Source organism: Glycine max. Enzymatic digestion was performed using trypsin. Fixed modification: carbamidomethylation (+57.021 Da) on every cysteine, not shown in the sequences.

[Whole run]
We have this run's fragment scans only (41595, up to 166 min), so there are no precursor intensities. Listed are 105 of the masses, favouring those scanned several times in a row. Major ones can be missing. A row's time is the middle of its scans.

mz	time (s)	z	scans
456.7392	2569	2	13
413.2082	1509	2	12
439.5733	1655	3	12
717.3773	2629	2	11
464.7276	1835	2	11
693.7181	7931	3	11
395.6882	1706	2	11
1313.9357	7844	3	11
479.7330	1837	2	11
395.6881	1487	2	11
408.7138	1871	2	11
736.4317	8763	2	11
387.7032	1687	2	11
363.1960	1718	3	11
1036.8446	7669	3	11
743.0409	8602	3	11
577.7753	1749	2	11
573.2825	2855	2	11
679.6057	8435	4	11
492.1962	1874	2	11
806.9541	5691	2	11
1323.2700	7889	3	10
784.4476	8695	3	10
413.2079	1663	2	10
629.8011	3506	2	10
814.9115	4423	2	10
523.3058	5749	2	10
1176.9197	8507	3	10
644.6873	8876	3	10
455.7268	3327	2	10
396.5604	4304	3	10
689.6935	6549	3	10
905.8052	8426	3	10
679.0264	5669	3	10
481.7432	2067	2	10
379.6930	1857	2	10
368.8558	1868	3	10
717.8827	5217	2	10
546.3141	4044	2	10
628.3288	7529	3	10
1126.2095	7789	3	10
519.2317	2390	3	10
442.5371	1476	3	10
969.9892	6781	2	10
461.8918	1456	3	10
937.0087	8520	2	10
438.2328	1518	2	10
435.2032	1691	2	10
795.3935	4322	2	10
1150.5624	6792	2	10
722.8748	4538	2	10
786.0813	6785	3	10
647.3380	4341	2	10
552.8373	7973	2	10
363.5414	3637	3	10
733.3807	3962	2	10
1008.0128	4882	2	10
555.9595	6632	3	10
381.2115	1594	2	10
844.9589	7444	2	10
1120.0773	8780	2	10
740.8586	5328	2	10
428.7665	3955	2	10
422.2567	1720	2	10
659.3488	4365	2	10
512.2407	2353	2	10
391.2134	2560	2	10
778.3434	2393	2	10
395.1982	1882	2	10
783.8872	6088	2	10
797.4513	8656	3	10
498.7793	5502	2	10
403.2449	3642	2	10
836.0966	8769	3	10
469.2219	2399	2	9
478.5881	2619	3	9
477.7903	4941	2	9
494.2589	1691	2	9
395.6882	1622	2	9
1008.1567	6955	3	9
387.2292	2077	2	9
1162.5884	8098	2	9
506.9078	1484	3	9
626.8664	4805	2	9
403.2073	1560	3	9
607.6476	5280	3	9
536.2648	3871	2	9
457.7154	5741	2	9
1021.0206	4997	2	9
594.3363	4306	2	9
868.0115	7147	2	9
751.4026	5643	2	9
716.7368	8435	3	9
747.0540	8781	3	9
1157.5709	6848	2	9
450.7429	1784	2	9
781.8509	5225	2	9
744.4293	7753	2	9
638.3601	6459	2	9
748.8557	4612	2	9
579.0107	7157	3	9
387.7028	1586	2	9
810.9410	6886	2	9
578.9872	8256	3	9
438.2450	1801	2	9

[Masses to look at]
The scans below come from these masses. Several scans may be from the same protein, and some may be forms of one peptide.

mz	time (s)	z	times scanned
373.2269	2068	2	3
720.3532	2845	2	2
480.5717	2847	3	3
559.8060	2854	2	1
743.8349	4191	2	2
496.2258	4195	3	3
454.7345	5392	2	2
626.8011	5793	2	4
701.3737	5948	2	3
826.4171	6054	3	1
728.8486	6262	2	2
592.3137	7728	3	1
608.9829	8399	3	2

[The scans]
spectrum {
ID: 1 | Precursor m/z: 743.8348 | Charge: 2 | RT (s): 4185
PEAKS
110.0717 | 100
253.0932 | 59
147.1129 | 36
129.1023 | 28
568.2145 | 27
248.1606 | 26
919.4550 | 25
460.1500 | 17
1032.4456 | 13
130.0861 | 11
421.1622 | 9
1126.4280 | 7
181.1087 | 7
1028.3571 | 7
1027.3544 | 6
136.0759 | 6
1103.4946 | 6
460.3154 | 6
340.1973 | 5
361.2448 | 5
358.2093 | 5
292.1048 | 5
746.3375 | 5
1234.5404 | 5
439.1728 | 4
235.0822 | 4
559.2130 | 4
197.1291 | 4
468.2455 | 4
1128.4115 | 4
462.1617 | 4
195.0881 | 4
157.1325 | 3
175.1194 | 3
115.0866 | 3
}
Assignment: HDWEPCSDVITK
Probability correct: 99%
Also possible: -
From: Carboxypeptidase (LOC100804815, I1L5K6)
Assigned peaks: 147.1129 y1 | 248.1606 y2 | 361.2448 y3 | 460.3154 y4 | 919.4550 y8 | 253.0932 b2 | 439.1728 b3 | 568.2145 b4 | 1027.3544 b8 | 1126.4280 b9 | 129.1023 y1-H2O | 130.0861 y1-NH3 | 235.0822 b2-H2O | 421.1622 b3-H2O | 460.1500 internal PCSD | 110.0717 imm(H) | 1028.3571 b8 M+1

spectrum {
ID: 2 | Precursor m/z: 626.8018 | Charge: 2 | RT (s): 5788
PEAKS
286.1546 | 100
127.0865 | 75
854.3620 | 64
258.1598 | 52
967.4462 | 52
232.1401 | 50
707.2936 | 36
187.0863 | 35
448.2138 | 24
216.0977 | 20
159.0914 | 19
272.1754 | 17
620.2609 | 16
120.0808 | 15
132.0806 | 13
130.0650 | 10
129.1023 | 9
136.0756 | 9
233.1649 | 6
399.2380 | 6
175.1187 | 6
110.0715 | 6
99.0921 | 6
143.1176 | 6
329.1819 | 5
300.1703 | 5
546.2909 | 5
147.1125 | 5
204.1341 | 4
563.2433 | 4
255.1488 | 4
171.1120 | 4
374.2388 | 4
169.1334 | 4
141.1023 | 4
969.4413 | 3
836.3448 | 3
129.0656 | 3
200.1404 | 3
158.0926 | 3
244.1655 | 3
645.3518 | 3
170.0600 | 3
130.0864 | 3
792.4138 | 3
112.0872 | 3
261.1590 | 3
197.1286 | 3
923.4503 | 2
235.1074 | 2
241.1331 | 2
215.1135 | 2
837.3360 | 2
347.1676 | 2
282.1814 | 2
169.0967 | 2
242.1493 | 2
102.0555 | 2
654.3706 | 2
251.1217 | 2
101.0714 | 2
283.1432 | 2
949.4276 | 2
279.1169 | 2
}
Assignment: VWIFSGDTDGR
Probability correct: 99%
Also possible: -
From: Carboxypeptidase (LOC100804815, I1L5K6)
Assigned peaks: 175.1187 y1 | 232.1401 y2 | 347.1676 y3 | 448.2138 y4 | 563.2433 y5 | 620.2609 y6 | 707.2936 y7 | 854.3620 y8 | 967.4462 y9 | 286.1546 b2 | 399.2380 b3 | 158.0926 y1-NH3 | 215.1135 y2-NH3 | 836.3448 y8-H2O | 837.3360 y8-NH3 | 949.4276 y9-H2O | 258.1598 a2 | 233.1649 internal IF-CO | 235.1074 internal FS | 261.1590 internal IF | 272.1754 internal WI-CO | 300.1703 internal WI | 112.0872 imm(R-NH3) | 120.0808 imm(F) | 159.0914 imm(W)

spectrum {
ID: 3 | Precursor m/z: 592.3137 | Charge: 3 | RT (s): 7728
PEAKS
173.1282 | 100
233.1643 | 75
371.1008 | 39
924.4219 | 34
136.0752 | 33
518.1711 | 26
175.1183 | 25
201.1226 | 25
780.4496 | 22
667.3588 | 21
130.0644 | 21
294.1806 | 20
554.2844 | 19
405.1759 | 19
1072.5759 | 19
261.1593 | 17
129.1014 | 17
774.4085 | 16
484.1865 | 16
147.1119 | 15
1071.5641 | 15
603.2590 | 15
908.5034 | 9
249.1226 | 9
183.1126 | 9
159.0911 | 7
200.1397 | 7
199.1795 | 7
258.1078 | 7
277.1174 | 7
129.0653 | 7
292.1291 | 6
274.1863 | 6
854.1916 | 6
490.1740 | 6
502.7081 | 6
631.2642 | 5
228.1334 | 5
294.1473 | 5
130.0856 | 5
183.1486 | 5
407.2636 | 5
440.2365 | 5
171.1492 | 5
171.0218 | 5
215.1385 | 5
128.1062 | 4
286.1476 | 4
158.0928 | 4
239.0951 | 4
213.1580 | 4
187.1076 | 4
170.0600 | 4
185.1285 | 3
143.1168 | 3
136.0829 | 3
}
Assignment: SIFEQVYQILNHQR
Probability correct: 99%
Also possible: -
From: Enhancer of mRNA-decapping protein 4 WD40 repeat region domain-containing protein (LOC100798228, A0A0R0IW79)
Assigned peaks: 175.1183 y1 | 440.2365 y3 | 554.2844 y4 | 667.3588 y5 | 780.4496 y6 | 908.5034 y7 | 1071.5641 y8 | 201.1226 b2 | 158.0928 y1-NH3 | 286.1476 y2-NH3 | 183.1126 b2-H2O | 173.1282 a2 | 405.1759 internal FEQ | 136.0752 imm(Y) | 1072.5759 y8 M+1

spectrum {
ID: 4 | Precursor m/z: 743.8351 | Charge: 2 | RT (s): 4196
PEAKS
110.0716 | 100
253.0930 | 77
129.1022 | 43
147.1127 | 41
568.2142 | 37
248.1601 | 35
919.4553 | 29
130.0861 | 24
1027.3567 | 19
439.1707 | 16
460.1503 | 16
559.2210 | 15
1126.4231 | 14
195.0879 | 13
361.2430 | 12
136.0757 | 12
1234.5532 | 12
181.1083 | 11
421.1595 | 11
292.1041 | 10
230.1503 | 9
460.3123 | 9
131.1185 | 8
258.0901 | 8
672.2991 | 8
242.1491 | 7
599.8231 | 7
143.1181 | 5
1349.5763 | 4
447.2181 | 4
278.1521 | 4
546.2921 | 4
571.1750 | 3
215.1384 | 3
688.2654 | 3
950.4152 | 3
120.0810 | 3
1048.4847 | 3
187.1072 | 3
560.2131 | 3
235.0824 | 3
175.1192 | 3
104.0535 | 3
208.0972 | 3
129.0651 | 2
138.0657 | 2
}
The same precursor as scan 1 and at about the same time. Recurring here: scan 1's b4, b8, b9, y1, y2, y3, y4 and y8.
Assignment: HDWEPCSDVITK
Probability correct: 99%
Also possible: -
From: Carboxypeptidase (LOC100804815, I1L5K6)
Assigned peaks: 147.1127 y1 | 248.1601 y2 | 361.2430 y3 | 460.3123 y4 | 919.4553 y8 | 253.0930 b2 | 439.1707 b3 | 568.2142 b4 | 1027.3567 b8 | 1126.4231 b9 | 129.1022 y1-H2O | 130.0861 y1-NH3 | 230.1503 y2-H2O | 235.0824 b2-H2O | 421.1595 b3-H2O | 215.1384 internal IT | 258.0901 internal PC | 460.1503 internal PCSD | 559.2210 internal PCSDV | 672.2991 internal PCSDVI | 110.0716 imm(H)

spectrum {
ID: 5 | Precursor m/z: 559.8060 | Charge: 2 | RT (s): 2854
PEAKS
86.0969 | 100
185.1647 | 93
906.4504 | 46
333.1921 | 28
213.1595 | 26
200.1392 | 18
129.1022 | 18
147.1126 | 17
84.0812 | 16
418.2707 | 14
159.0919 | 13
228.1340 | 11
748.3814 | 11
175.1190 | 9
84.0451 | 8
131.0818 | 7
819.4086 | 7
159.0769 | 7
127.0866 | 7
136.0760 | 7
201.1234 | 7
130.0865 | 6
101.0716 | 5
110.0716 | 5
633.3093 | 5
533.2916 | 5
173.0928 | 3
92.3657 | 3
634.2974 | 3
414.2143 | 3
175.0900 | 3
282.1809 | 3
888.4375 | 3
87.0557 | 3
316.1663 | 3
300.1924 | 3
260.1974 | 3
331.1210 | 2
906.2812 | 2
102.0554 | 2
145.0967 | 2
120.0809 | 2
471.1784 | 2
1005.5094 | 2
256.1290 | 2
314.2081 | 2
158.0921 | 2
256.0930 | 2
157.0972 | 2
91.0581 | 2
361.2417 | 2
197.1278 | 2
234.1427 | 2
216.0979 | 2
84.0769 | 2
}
Assignment: LVSASQDGTIK
Probability correct: 99%
Also possible: -
From: Enhancer of mRNA-decapping protein 4 WD40 repeat region domain-containing protein (LOC100798228, A0A0R0IW79)
Assigned peaks: 147.1126 y1 | 260.1974 y2 | 361.2417 y3 | 418.2707 y4 | 533.2916 y5 | 748.3814 y7 | 819.4086 y8 | 906.4504 y9 | 1005.5094 y10 | 213.1595 b2 | 300.1924 b3 | 129.1022 y1-H2O | 130.0865 y1-NH3 | 888.4375 y9-H2O | 282.1809 b3-H2O | 185.1647 a2 | 131.0818 internal SA-CO | 159.0769 internal SA | 216.0979 internal SQ | 84.0451 imm(Q-NH3) | 84.0812 imm(K-NH3) | 86.0969 imm(L/I) | 101.0716 imm(Q)

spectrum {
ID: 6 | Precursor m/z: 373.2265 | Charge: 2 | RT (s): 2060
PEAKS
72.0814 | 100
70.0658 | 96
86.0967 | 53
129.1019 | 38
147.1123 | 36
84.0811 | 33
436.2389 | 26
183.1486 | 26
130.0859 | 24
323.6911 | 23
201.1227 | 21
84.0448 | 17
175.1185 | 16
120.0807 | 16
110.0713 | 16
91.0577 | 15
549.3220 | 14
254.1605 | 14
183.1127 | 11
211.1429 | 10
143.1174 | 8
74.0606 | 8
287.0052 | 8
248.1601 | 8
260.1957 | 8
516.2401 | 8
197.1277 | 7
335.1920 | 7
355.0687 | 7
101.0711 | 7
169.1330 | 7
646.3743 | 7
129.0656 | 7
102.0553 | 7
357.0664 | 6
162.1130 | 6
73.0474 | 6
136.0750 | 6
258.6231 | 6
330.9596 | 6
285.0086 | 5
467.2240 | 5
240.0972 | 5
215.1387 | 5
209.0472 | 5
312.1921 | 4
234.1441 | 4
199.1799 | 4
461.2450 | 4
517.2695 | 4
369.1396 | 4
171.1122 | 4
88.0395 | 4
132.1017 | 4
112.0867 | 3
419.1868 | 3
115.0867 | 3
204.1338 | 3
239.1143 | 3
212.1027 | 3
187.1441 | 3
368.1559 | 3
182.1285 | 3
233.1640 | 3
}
Assignment: VPITSTK
Probability correct: 99%
Also possible: -
From: Carboxypeptidase (LOC100804815, I1L5K6)
Assigned peaks: 147.1123 y1 | 248.1601 y2 | 335.1920 y3 | 436.2389 y4 | 549.3220 y5 | 646.3743 y6 | 323.6911 y6^2+ | 197.1277 b2 | 129.1019 y1-H2O | 130.0859 y1-NH3 | 169.1330 a2 | 183.1486 internal PI-CO | 187.1441 internal IT-CO | 211.1429 internal PI | 215.1387 internal IT | 312.1921 internal PIT | 70.0658 imm(P) | 72.0814 imm(V) | 74.0606 imm(T) | 84.0811 imm(K-NH3) | 86.0967 imm(L/I)

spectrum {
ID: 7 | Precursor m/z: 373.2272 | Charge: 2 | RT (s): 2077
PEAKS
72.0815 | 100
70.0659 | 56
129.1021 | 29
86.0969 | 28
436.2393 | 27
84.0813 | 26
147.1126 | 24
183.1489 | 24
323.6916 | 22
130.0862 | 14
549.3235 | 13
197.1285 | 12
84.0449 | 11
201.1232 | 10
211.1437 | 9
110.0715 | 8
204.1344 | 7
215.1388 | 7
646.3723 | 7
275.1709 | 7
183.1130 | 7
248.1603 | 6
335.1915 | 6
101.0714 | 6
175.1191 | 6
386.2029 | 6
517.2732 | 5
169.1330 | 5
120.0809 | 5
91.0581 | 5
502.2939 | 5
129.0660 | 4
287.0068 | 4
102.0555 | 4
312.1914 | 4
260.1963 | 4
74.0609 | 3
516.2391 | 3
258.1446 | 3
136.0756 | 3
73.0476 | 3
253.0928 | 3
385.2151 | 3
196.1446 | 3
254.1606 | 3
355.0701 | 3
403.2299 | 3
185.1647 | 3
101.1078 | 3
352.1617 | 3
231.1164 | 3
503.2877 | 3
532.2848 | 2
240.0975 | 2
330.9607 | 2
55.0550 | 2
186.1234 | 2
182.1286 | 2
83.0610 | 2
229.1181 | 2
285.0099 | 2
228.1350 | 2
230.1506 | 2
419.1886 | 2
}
Same precursor as scan 6 and at about the same time. Recurring here: that scan's b2, y1, y2, y3, y4, y5, y6 and y6^2+.
Assignment: VPITSTK
Probability correct: 99%
Also possible: -
From: Carboxypeptidase (LOC100804815, I1L5K6)
Assigned peaks: 147.1126 y1 | 248.1603 y2 | 335.1915 y3 | 436.2393 y4 | 549.3235 y5 | 646.3723 y6 | 323.6916 y6^2+ | 197.1285 b2 | 129.1021 y1-H2O | 130.0862 y1-NH3 | 230.1506 y2-H2O | 169.1330 a2 | 183.1489 internal PI-CO | 211.1437 internal PI | 215.1388 internal IT | 312.1914 internal PIT | 70.0659 imm(P) | 72.0815 imm(V) | 74.0609 imm(T) | 84.0813 imm(K-NH3) | 86.0969 imm(L/I) | 101.1078 imm(K)

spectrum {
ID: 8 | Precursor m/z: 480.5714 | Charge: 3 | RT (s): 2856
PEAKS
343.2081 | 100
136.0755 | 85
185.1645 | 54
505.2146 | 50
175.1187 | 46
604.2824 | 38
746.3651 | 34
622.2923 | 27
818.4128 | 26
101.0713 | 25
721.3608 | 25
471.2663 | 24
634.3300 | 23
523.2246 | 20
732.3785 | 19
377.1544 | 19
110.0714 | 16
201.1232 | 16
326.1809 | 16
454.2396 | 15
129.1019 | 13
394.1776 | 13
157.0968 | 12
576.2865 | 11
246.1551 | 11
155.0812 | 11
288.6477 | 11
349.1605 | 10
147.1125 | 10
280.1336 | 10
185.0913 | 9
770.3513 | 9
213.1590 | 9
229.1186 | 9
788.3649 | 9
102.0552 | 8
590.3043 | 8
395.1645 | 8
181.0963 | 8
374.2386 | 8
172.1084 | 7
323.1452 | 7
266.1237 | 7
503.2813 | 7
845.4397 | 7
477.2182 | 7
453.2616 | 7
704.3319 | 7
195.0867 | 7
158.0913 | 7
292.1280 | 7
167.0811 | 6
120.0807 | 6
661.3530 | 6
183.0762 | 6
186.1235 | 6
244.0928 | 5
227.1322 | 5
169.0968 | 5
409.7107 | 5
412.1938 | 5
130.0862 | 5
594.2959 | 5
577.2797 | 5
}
Assignment: EAGHQVPSYQPAR
Probability correct: 99%
Also possible: -
From: Carboxypeptidase (LOC100804815, I1L5K6)
Assigned peaks: 175.1187 y1 | 246.1551 y2 | 343.2081 y3 | 172.1084 y3^2+ | 471.2663 y4 | 634.3300 y5 | 721.3608 y6 | 818.4128 y7 | 409.7107 y7^2+ | 395.1645 b4 | 523.2246 b5 | 622.2923 b6 | 158.0913 y1-NH3 | 326.1809 y3-NH3 | 454.2396 y4-NH3 | 704.3319 y6-NH3 | 183.0762 b2-H2O | 377.1544 b4-H2O | 505.2146 b5-H2O | 604.2824 b6-H2O | 788.3649 b8-H2O | 102.0552 a1 | 594.2959 a6 | 157.0968 internal PS-CO | 167.0811 internal PS-H2O | 169.0968 internal PA | 185.0913 internal PS | 195.0867 internal GH | 266.1237 internal HQ | 292.1280 internal YQ | 323.1452 internal GHQ | 101.0713 imm(Q) | 110.0714 imm(H) | 136.0755 imm(Y)

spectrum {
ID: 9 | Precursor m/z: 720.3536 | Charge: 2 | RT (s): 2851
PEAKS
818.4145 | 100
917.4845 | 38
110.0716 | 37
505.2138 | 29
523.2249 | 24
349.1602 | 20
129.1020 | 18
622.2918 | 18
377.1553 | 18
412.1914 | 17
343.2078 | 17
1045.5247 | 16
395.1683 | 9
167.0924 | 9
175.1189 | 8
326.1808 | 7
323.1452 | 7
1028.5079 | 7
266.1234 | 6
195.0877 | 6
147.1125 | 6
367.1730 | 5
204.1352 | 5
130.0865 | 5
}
Same neutral mass as scan 8, at another charge and at about the same time. Recurring here: that scan's b4, b5, b6, y1, y3 and y7.
Assignment: EAGHQVPSYQPAR
Probability correct: 90%
Also possible: -
From: Carboxypeptidase (LOC100804815, I1L5K6)
Assigned peaks: 175.1189 y1 | 343.2078 y3 | 818.4145 y7 | 917.4845 y8 | 395.1683 b4 | 523.2249 b5 | 622.2918 b6 | 326.1808 y3-NH3 | 1028.5079 y9-NH3 | 377.1553 b4-H2O | 505.2138 b5-H2O | 367.1730 a4 | 167.0924 internal GH-CO | 195.0877 internal GH | 266.1234 internal HQ | 323.1452 internal GHQ | 110.0716 imm(H)

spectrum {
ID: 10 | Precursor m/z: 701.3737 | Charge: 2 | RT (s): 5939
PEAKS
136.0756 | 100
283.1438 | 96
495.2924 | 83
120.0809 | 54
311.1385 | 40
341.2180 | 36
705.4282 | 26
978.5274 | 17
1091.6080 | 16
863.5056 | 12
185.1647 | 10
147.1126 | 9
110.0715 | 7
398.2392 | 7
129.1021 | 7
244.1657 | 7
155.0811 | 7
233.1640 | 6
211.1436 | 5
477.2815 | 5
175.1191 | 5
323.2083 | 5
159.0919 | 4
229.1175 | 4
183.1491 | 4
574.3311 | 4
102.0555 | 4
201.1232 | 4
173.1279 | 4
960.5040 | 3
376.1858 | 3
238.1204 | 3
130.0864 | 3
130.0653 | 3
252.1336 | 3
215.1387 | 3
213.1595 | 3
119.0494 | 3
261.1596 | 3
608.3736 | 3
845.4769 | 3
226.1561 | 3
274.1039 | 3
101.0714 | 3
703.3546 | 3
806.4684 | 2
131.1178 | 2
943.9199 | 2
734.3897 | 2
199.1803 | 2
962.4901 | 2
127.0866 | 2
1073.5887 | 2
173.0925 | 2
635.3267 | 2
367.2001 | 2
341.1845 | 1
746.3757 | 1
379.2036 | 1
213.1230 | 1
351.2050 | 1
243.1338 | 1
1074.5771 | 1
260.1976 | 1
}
Assignment: YFLDGTPLPGPPK
Probability correct: 99%
Also possible: -
From: Carboxypeptidase (LOC100804815, I1L5K6)
Assigned peaks: 147.1126 y1 | 244.1657 y2 | 341.2180 y3 | 398.2392 y4 | 495.2924 y5 | 608.3736 y6 | 705.4282 y7 | 806.4684 y8 | 863.5056 y9 | 978.5274 y10 | 1091.6080 y11 | 311.1385 b2 | 129.1021 y1-H2O | 130.0864 y1-NH3 | 226.1561 y2-H2O | 323.2083 y3-H2O | 1073.5887 y11-H2O | 1074.5771 y11-NH3 | 283.1438 a2 | 127.0866 internal PG-CO | 155.0811 internal PG | 183.1491 internal PL-CO | 201.1232 internal LD-CO | 211.1436 internal PL | 229.1175 internal LD | 233.1640 internal FL-CO | 252.1336 internal PGP | 261.1596 internal FL | 274.1039 internal DGT | 376.1858 internal FLD | 120.0809 imm(F) | 136.0756 imm(Y)

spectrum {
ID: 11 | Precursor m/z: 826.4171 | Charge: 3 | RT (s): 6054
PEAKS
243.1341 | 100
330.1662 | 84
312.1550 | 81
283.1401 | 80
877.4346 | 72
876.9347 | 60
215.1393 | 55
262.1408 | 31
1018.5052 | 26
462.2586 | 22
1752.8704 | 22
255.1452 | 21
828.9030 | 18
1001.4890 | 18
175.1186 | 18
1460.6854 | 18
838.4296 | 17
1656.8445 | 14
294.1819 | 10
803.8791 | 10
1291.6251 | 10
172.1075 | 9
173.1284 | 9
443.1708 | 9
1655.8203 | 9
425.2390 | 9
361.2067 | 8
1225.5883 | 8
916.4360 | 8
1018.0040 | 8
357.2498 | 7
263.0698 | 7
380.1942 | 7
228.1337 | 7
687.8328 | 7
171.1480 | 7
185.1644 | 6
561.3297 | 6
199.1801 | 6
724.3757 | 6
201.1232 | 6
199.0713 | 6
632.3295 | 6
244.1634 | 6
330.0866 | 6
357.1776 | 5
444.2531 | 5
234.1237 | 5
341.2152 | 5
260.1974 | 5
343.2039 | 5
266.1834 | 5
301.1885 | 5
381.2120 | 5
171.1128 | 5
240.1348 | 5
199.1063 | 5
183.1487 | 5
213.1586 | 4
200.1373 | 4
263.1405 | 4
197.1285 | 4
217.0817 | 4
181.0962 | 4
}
Assignment: IESLPGQPPVSFSHYGGYVTVDK
Probability correct: 99%
Also possible: -
From: Carboxypeptidase (LOC100804815, I1L5K6)
Assigned peaks: 262.1408 y2 | 361.2067 y3 | 462.2586 y4 | 561.3297 y5 | 724.3757 y6 | 838.4296 y8 | 1001.4890 y9 | 1225.5883 y11 | 1655.8203 y15 | 1752.8704 y16 | 876.9347 y16^2+ | 1018.0040 y19^2+ | 243.1341 b2 | 330.1662 b3 | 877.4346 b17^2+ | 343.2039 y3-H2O | 444.2531 y4-H2O | 312.1550 b3-H2O | 425.2390 b4-H2O | 215.1393 a2 | 173.1284 internal SL-CO | 197.1285 internal PV | 199.0713 internal ES-H2O | 201.1232 internal SL | 217.0817 internal ES | 263.1405 internal YV | 283.1401 internal PGQ | 294.1819 internal PPV | 380.1942 internal PGQP | 381.2120 internal PPVS

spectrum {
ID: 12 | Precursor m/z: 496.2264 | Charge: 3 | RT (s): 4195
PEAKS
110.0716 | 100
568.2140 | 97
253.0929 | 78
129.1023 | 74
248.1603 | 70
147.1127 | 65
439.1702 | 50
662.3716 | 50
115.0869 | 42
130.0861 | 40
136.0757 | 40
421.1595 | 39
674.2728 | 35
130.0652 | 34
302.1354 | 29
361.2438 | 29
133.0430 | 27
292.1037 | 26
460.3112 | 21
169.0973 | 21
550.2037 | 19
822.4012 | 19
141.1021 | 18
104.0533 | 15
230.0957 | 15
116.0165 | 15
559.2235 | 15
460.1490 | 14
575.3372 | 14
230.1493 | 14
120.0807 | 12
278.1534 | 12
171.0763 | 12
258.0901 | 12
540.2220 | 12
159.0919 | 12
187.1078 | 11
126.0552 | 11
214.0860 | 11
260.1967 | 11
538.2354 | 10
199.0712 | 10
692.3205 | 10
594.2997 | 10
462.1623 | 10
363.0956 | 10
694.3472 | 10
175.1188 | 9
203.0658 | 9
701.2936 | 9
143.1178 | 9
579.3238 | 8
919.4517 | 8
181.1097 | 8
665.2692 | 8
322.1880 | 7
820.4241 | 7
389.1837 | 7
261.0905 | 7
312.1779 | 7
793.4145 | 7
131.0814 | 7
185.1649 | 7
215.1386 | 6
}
Same neutral mass as scan 4, in a different charge state and at about the same time. The peaks in common include that scan's b2, b3, b4, y1, y2, y3, y4 and y8.
Assignment: HDWEPCSDVITK
Probability correct: 99%
Also possible: -
From: Carboxypeptidase (LOC100804815, I1L5K6)
Assigned peaks: 147.1127 y1 | 248.1603 y2 | 361.2438 y3 | 460.3112 y4 | 575.3372 y5 | 662.3716 y6 | 822.4012 y7 | 919.4517 y8 | 253.0929 b2 | 439.1702 b3 | 568.2140 b4 | 665.2692 b5 | 129.1023 y1-H2O | 130.0861 y1-NH3 | 230.1493 y2-H2O | 421.1595 b3-H2O | 550.2037 b4-H2O | 540.2220 a4 | 203.0658 internal SD | 215.1386 internal IT | 230.0957 internal PC-CO | 258.0901 internal PC | 302.1354 internal SDV | 363.0956 internal CSD | 460.1490 internal PCSD | 462.1623 internal CSDV | 110.0716 imm(H) | 133.0430 imm(C(cam)) | 159.0919 imm(W)

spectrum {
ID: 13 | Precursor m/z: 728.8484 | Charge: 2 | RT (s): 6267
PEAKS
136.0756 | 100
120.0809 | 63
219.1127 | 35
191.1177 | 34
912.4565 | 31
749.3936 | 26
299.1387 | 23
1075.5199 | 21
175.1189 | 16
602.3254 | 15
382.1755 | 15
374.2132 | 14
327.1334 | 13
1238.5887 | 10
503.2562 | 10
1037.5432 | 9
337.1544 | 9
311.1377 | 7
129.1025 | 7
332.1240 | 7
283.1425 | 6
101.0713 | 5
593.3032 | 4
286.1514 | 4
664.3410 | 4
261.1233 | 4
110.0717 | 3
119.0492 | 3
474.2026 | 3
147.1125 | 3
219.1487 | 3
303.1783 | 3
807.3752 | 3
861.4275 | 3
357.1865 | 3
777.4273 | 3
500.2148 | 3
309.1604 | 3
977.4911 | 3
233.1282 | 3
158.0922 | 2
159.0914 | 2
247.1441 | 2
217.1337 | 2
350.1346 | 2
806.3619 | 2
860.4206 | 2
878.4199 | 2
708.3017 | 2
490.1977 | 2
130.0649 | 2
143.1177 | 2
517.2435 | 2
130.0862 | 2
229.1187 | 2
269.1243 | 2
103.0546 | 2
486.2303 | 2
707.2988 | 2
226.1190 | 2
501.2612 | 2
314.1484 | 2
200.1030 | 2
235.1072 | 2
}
Assignment: AFYYYFVEAQR
Probability correct: 99%
Also possible: -
From: Carboxypeptidase (LOC100804815, I1L5K6)
Assigned peaks: 175.1189 y1 | 303.1783 y2 | 374.2132 y3 | 503.2562 y4 | 602.3254 y5 | 749.3936 y6 | 912.4565 y7 | 1075.5199 y8 | 1238.5887 y9 | 219.1127 b2 | 382.1755 b3 | 708.3017 b5 | 158.0922 y1-NH3 | 286.1514 y2-NH3 | 357.1865 y3-NH3 | 486.2303 y4-NH3 | 191.1177 a2 | 200.1030 internal AQ | 219.1487 internal FV-CO | 229.1187 internal VE | 247.1441 internal FV | 283.1425 internal FY-CO | 299.1387 internal YY-CO | 311.1377 internal FY | 327.1334 internal YY | 474.2026 internal FYY | 490.1977 internal YYY | 101.0713 imm(Q) | 120.0809 imm(F) | 136.0756 imm(Y)

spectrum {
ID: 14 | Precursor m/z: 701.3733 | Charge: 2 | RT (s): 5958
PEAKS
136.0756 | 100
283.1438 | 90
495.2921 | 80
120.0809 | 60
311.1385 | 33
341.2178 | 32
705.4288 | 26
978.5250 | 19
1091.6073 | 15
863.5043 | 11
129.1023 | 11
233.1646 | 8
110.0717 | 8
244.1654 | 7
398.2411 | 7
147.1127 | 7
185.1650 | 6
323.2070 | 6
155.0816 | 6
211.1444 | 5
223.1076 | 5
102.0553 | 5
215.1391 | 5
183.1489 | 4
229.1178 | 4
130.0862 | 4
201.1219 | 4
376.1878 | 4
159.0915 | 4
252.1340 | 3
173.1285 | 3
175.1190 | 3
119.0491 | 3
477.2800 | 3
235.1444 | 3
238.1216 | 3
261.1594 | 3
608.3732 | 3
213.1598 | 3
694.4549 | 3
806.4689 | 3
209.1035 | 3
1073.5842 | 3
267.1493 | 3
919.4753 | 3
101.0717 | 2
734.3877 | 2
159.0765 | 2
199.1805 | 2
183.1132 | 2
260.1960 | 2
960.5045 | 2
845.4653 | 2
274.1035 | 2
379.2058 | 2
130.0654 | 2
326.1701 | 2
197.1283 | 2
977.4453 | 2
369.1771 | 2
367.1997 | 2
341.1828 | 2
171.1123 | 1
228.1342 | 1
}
Same precursor as scan 10 and at about the same time. The peaks in common include that scan's y4, y5, y6, y7, y8, y9, y10 and y11.
Assignment: YFLDGTPLPGPPK
Probability correct: 99%
Also possible: -
From: Carboxypeptidase (LOC100804815, I1L5K6)
Assigned peaks: 147.1127 y1 | 244.1654 y2 | 341.2178 y3 | 398.2411 y4 | 495.2921 y5 | 608.3732 y6 | 705.4288 y7 | 806.4689 y8 | 863.5043 y9 | 978.5250 y10 | 1091.6073 y11 | 311.1385 b2 | 129.1023 y1-H2O | 130.0862 y1-NH3 | 323.2070 y3-H2O | 283.1438 a2 | 155.0816 internal PG | 159.0765 internal GT | 183.1489 internal PL-CO | 201.1219 internal LD-CO | 211.1444 internal PL | 229.1178 internal LD | 233.1646 internal FL-CO | 252.1340 internal PGP | 261.1594 internal FL | 274.1035 internal DGT | 376.1878 internal FLD | 120.0809 imm(F) | 136.0756 imm(Y)

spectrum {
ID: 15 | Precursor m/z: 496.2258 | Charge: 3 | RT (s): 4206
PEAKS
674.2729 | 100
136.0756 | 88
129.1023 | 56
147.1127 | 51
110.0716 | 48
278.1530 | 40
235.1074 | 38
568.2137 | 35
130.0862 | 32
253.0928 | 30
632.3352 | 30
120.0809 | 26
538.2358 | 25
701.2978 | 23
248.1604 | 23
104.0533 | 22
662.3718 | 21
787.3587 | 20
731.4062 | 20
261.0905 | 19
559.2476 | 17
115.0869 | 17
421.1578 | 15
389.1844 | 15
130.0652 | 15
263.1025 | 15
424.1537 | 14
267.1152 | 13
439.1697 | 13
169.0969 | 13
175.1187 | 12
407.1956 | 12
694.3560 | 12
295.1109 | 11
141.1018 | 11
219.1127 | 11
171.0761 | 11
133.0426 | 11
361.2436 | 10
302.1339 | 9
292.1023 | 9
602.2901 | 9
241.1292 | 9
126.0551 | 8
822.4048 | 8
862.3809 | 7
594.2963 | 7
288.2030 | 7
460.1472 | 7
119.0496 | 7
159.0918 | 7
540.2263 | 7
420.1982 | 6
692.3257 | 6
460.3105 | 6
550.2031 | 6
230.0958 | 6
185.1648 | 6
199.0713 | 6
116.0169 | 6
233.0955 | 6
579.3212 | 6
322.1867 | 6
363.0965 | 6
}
The same neutral mass as scan 4, at another charge and at about the same time. The peaks in common include that scan's b2, b3, b4, y1, y2, y3 and y4.
Assignment: HDWEPCSDVITK
Probability correct: 99%
Also possible: -
From: Carboxypeptidase (LOC100804815, I1L5K6)
Assigned peaks: 147.1127 y1 | 248.1604 y2 | 361.2436 y3 | 460.3105 y4 | 662.3718 y6 | 822.4048 y7 | 253.0928 b2 | 439.1697 b3 | 568.2137 b4 | 129.1023 y1-H2O | 130.0862 y1-NH3 | 421.1578 b3-H2O | 550.2031 b4-H2O | 302.1339 internal SDV | 363.0965 internal CSD | 460.1472 internal PCSD | 110.0716 imm(H) | 133.0426 imm(C(cam)) | 159.0918 imm(W)

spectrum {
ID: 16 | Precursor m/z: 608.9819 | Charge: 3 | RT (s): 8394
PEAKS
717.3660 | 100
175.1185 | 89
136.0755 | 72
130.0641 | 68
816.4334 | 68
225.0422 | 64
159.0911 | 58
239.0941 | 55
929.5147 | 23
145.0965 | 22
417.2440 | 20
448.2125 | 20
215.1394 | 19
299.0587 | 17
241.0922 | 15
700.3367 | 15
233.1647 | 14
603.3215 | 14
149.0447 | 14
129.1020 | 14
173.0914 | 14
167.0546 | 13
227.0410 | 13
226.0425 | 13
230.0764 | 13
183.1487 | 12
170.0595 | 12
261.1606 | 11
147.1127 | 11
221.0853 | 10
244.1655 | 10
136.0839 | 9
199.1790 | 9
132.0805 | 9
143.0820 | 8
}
Assignment: TAADNYLFLVNWLER
Probability correct: 99%
Also possible: -
From: Carboxypeptidase (LOC100804815, I1L5K6)
Assigned peaks: 175.1185 y1 | 417.2440 y3 | 603.3215 y4 | 717.3660 y5 | 816.4334 y6 | 929.5147 y7 | 173.0914 b2 | 700.3367 y5-NH3 | 145.0965 a2 | 143.0820 internal AA | 230.0764 internal DN | 233.1647 internal LF-CO | 261.1606 internal LF | 136.0755 imm(Y) | 159.0911 imm(W)

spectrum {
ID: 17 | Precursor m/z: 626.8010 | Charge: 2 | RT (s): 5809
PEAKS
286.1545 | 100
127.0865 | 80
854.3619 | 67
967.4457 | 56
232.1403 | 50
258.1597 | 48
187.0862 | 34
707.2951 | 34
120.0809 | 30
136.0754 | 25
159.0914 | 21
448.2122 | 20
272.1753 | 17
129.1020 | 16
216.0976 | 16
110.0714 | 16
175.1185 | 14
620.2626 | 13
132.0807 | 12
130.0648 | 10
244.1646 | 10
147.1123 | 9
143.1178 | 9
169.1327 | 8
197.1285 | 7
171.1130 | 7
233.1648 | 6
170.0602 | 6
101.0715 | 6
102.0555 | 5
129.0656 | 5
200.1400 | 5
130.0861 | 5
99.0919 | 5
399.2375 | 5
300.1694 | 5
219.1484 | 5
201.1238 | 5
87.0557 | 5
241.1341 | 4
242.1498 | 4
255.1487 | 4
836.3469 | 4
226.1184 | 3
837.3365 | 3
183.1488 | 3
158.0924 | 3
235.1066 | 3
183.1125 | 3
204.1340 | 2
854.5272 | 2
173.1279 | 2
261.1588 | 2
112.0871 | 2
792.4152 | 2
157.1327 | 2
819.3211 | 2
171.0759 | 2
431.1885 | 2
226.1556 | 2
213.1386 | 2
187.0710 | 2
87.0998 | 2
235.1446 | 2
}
Same precursor as scan 2 and at about the same time. Shared peaks include that scan's b3, y1, y2, y4, y6, y7, y8 and y9.
Assignment: VWIFSGDTDGR
Probability correct: 99%
Also possible: -
From: Carboxypeptidase (LOC100804815, I1L5K6)
Assigned peaks: 175.1185 y1 | 232.1403 y2 | 448.2122 y4 | 620.2626 y6 | 707.2951 y7 | 854.3619 y8 | 967.4457 y9 | 286.1545 b2 | 399.2375 b3 | 158.0924 y1-NH3 | 431.1885 y4-NH3 | 836.3469 y8-H2O | 837.3365 y8-NH3 | 258.1597 a2 | 233.1648 internal IF-CO | 235.1066 internal FS | 261.1588 internal IF | 272.1753 internal WI-CO | 300.1694 internal WI | 112.0871 imm(R-NH3) | 120.0809 imm(F) | 159.0914 imm(W)

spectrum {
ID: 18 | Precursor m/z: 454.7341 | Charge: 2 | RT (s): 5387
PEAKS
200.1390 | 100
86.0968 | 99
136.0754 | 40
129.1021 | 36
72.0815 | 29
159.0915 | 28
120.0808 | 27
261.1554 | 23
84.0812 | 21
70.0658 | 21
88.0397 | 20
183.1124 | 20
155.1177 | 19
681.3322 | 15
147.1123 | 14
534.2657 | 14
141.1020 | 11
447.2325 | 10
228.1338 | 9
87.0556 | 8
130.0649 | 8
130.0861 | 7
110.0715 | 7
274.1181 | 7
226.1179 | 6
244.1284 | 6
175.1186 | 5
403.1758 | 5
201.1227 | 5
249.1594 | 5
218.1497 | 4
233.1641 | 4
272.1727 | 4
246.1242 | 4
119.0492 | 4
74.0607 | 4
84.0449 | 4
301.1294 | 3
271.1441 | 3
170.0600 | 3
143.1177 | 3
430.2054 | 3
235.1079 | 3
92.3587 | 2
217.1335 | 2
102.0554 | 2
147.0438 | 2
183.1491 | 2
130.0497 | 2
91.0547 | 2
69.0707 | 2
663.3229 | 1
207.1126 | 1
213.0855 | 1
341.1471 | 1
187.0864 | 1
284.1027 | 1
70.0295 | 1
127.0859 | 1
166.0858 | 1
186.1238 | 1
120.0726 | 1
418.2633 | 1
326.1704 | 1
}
Assignment: NIFSWNK
Probability correct: 99%
Also possible: -
From: Carboxypeptidase (LOC100804815, I1L5K6)
Assigned peaks: 147.1123 y1 | 261.1554 y2 | 447.2325 y3 | 534.2657 y4 | 681.3322 y5 | 228.1338 b2 | 129.1021 y1-H2O | 130.0861 y1-NH3 | 244.1284 y2-NH3 | 430.2054 y3-NH3 | 663.3229 y5-H2O | 87.0556 a1 | 200.1390 a2 | 207.1126 internal FS-CO | 235.1079 internal FS | 246.1242 internal SW-CO | 274.1181 internal SW | 301.1294 internal WN | 84.0812 imm(K-NH3) | 86.0968 imm(L/I) | 120.0808 imm(F) | 159.0915 imm(W)

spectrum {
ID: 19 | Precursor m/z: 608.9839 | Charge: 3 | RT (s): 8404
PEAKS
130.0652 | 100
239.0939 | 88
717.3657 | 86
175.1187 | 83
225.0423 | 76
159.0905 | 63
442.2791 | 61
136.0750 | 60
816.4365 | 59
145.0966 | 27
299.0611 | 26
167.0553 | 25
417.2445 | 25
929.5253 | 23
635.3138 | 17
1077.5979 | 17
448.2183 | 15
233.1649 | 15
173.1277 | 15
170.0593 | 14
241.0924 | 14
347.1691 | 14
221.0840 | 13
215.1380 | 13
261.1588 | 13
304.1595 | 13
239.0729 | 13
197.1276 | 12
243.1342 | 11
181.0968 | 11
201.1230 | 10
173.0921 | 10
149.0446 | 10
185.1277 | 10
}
The same precursor as scan 16 and at about the same time. Shared peaks include scan 16's b2, y1, y3, y5, y6 and y7.
Assignment: TAADNYLFLVNWLER
Probability correct: 99%
Also possible: -
From: Carboxypeptidase (LOC100804815, I1L5K6)
Assigned peaks: 175.1187 y1 | 304.1595 y2 | 417.2445 y3 | 717.3657 y5 | 816.4365 y6 | 929.5253 y7 | 173.0921 b2 | 145.0966 a2 | 215.1380 internal LE-CO | 233.1649 internal LF-CO | 243.1342 internal LE | 261.1588 internal LF | 136.0750 imm(Y) | 159.0905 imm(W)

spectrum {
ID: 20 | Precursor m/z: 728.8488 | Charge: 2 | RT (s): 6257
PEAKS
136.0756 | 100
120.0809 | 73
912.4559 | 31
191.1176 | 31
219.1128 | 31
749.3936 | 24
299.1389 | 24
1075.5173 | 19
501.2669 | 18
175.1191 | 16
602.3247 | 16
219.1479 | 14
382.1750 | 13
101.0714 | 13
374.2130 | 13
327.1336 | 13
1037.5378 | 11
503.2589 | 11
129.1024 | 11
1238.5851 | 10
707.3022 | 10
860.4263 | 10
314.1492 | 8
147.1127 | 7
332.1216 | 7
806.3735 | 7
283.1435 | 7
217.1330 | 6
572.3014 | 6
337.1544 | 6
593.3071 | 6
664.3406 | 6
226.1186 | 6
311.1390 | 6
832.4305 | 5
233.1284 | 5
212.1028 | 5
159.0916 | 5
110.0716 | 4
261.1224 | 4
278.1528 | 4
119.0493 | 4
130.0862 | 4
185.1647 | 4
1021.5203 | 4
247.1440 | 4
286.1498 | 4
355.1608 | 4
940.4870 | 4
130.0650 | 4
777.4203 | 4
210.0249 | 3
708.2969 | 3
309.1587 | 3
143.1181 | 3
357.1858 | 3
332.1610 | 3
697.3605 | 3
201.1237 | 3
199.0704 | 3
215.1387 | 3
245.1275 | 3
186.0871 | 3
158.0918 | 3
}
The same precursor as scan 13 and at about the same time. The peaks in common include scan 13's y1, y3, y4, y5, y6, y7, y8 and y9.
Assignment: AFYYYFVEAQR
Probability correct: 99%
Also possible: -
From: Carboxypeptidase (LOC100804815, I1L5K6)
Assigned peaks: 175.1191 y1 | 374.2130 y3 | 503.2589 y4 | 602.3247 y5 | 749.3936 y6 | 912.4559 y7 | 1075.5173 y8 | 1238.5851 y9 | 219.1128 b2 | 382.1750 b3 | 708.2969 b5 | 158.0918 y1-NH3 | 286.1498 y2-NH3 | 357.1858 y3-NH3 | 191.1176 a2 | 219.1479 internal FV-CO | 247.1440 internal FV | 283.1435 internal FY-CO | 299.1389 internal YY-CO | 311.1390 internal FY | 327.1336 internal YY | 101.0714 imm(Q) | 120.0809 imm(F) | 136.0756 imm(Y)

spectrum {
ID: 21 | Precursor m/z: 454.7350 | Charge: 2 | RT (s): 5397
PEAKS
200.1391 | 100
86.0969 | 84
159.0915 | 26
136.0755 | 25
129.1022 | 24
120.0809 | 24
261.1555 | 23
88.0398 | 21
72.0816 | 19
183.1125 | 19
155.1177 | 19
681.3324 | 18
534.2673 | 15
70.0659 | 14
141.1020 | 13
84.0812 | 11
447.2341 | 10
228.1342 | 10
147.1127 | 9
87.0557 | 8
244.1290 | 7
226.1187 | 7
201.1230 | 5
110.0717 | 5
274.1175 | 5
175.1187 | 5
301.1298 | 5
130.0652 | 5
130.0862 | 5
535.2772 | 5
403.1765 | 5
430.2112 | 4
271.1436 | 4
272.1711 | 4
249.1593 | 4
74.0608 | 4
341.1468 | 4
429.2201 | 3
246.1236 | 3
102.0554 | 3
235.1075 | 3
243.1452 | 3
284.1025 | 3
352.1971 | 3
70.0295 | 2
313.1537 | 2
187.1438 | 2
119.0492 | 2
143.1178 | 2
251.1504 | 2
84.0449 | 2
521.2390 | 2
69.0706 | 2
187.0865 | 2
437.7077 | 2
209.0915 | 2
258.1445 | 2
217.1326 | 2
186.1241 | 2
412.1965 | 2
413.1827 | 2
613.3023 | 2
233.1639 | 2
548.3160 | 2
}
Same precursor as scan 18 and at about the same time. Recurring here: scan 18's b2, y1, y2, y3, y4 and y5.
Assignment: NIFSWNK
Probability correct: 99%
Also possible: -
From: Carboxypeptidase (LOC100804815, I1L5K6)
Assigned peaks: 147.1127 y1 | 261.1555 y2 | 447.2341 y3 | 534.2673 y4 | 681.3324 y5 | 228.1342 b2 | 129.1022 y1-H2O | 130.0862 y1-NH3 | 243.1452 y2-H2O | 244.1290 y2-NH3 | 430.2112 y3-NH3 | 87.0557 a1 | 200.1391 a2 | 235.1075 internal FS | 246.1236 internal SW-CO | 274.1175 internal SW | 301.1298 internal WN | 84.0812 imm(K-NH3) | 86.0969 imm(L/I) | 120.0809 imm(F) | 159.0915 imm(W)

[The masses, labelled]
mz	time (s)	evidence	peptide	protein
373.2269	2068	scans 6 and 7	VPITSTK	Carboxypeptidase (I1L5K6)
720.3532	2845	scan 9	EAGHQVPSYQPAR	Carboxypeptidase (I1L5K6)
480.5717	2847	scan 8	EAGHQVPSYQPAR	Carboxypeptidase (I1L5K6)
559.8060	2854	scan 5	LVSASQDGTIK	Enhancer of mRNA-decapping protein 4 WD40 repeat region domain-containing protein (A0A0R0IW79)
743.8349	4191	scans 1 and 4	HDWEPCSDVITK	Carboxypeptidase (I1L5K6)
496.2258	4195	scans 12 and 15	HDWEPCSDVITK	Carboxypeptidase (I1L5K6)
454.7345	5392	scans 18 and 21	NIFSWNK	Carboxypeptidase (I1L5K6)
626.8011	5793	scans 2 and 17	VWIFSGDTDGR	Carboxypeptidase (I1L5K6)
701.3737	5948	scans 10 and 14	YFLDGTPLPGPPK	Carboxypeptidase (I1L5K6)
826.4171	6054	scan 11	IESLPGQPPVSFSHYGGYVTVDK	Carboxypeptidase (I1L5K6)
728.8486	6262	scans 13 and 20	AFYYYFVEAQR	Carboxypeptidase (I1L5K6)
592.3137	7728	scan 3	SIFEQVYQILNHQR	Enhancer of mRNA-decapping protein 4 WD40 repeat region domain-containing protein (A0A0R0IW79)
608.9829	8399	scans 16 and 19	TAADNYLFLVNWLER	Carboxypeptidase (I1L5K6)

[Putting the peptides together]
- Scans 1, 2, 4, 6, 7, 8, 9, 10, 11, 12, 13, 14, 15, 16, 17, 18, 19, 20 and 21: 9 peptides of Carboxypeptidase (LOC100804815, I1L5K6). These scans cover residues 75-97, 102-112, 155-161, 193-207, 371-382, 404-421, 462-474 and 481-493 of its 496 residues.
- Scans 3 and 5: 2 peptides of Enhancer of mRNA-decapping protein 4 WD40 repeat region domain-containing protein (LOC100798228, A0A0R0IW79). These scans cover residues 348-358 and 1305-1318 of its 1346 residues.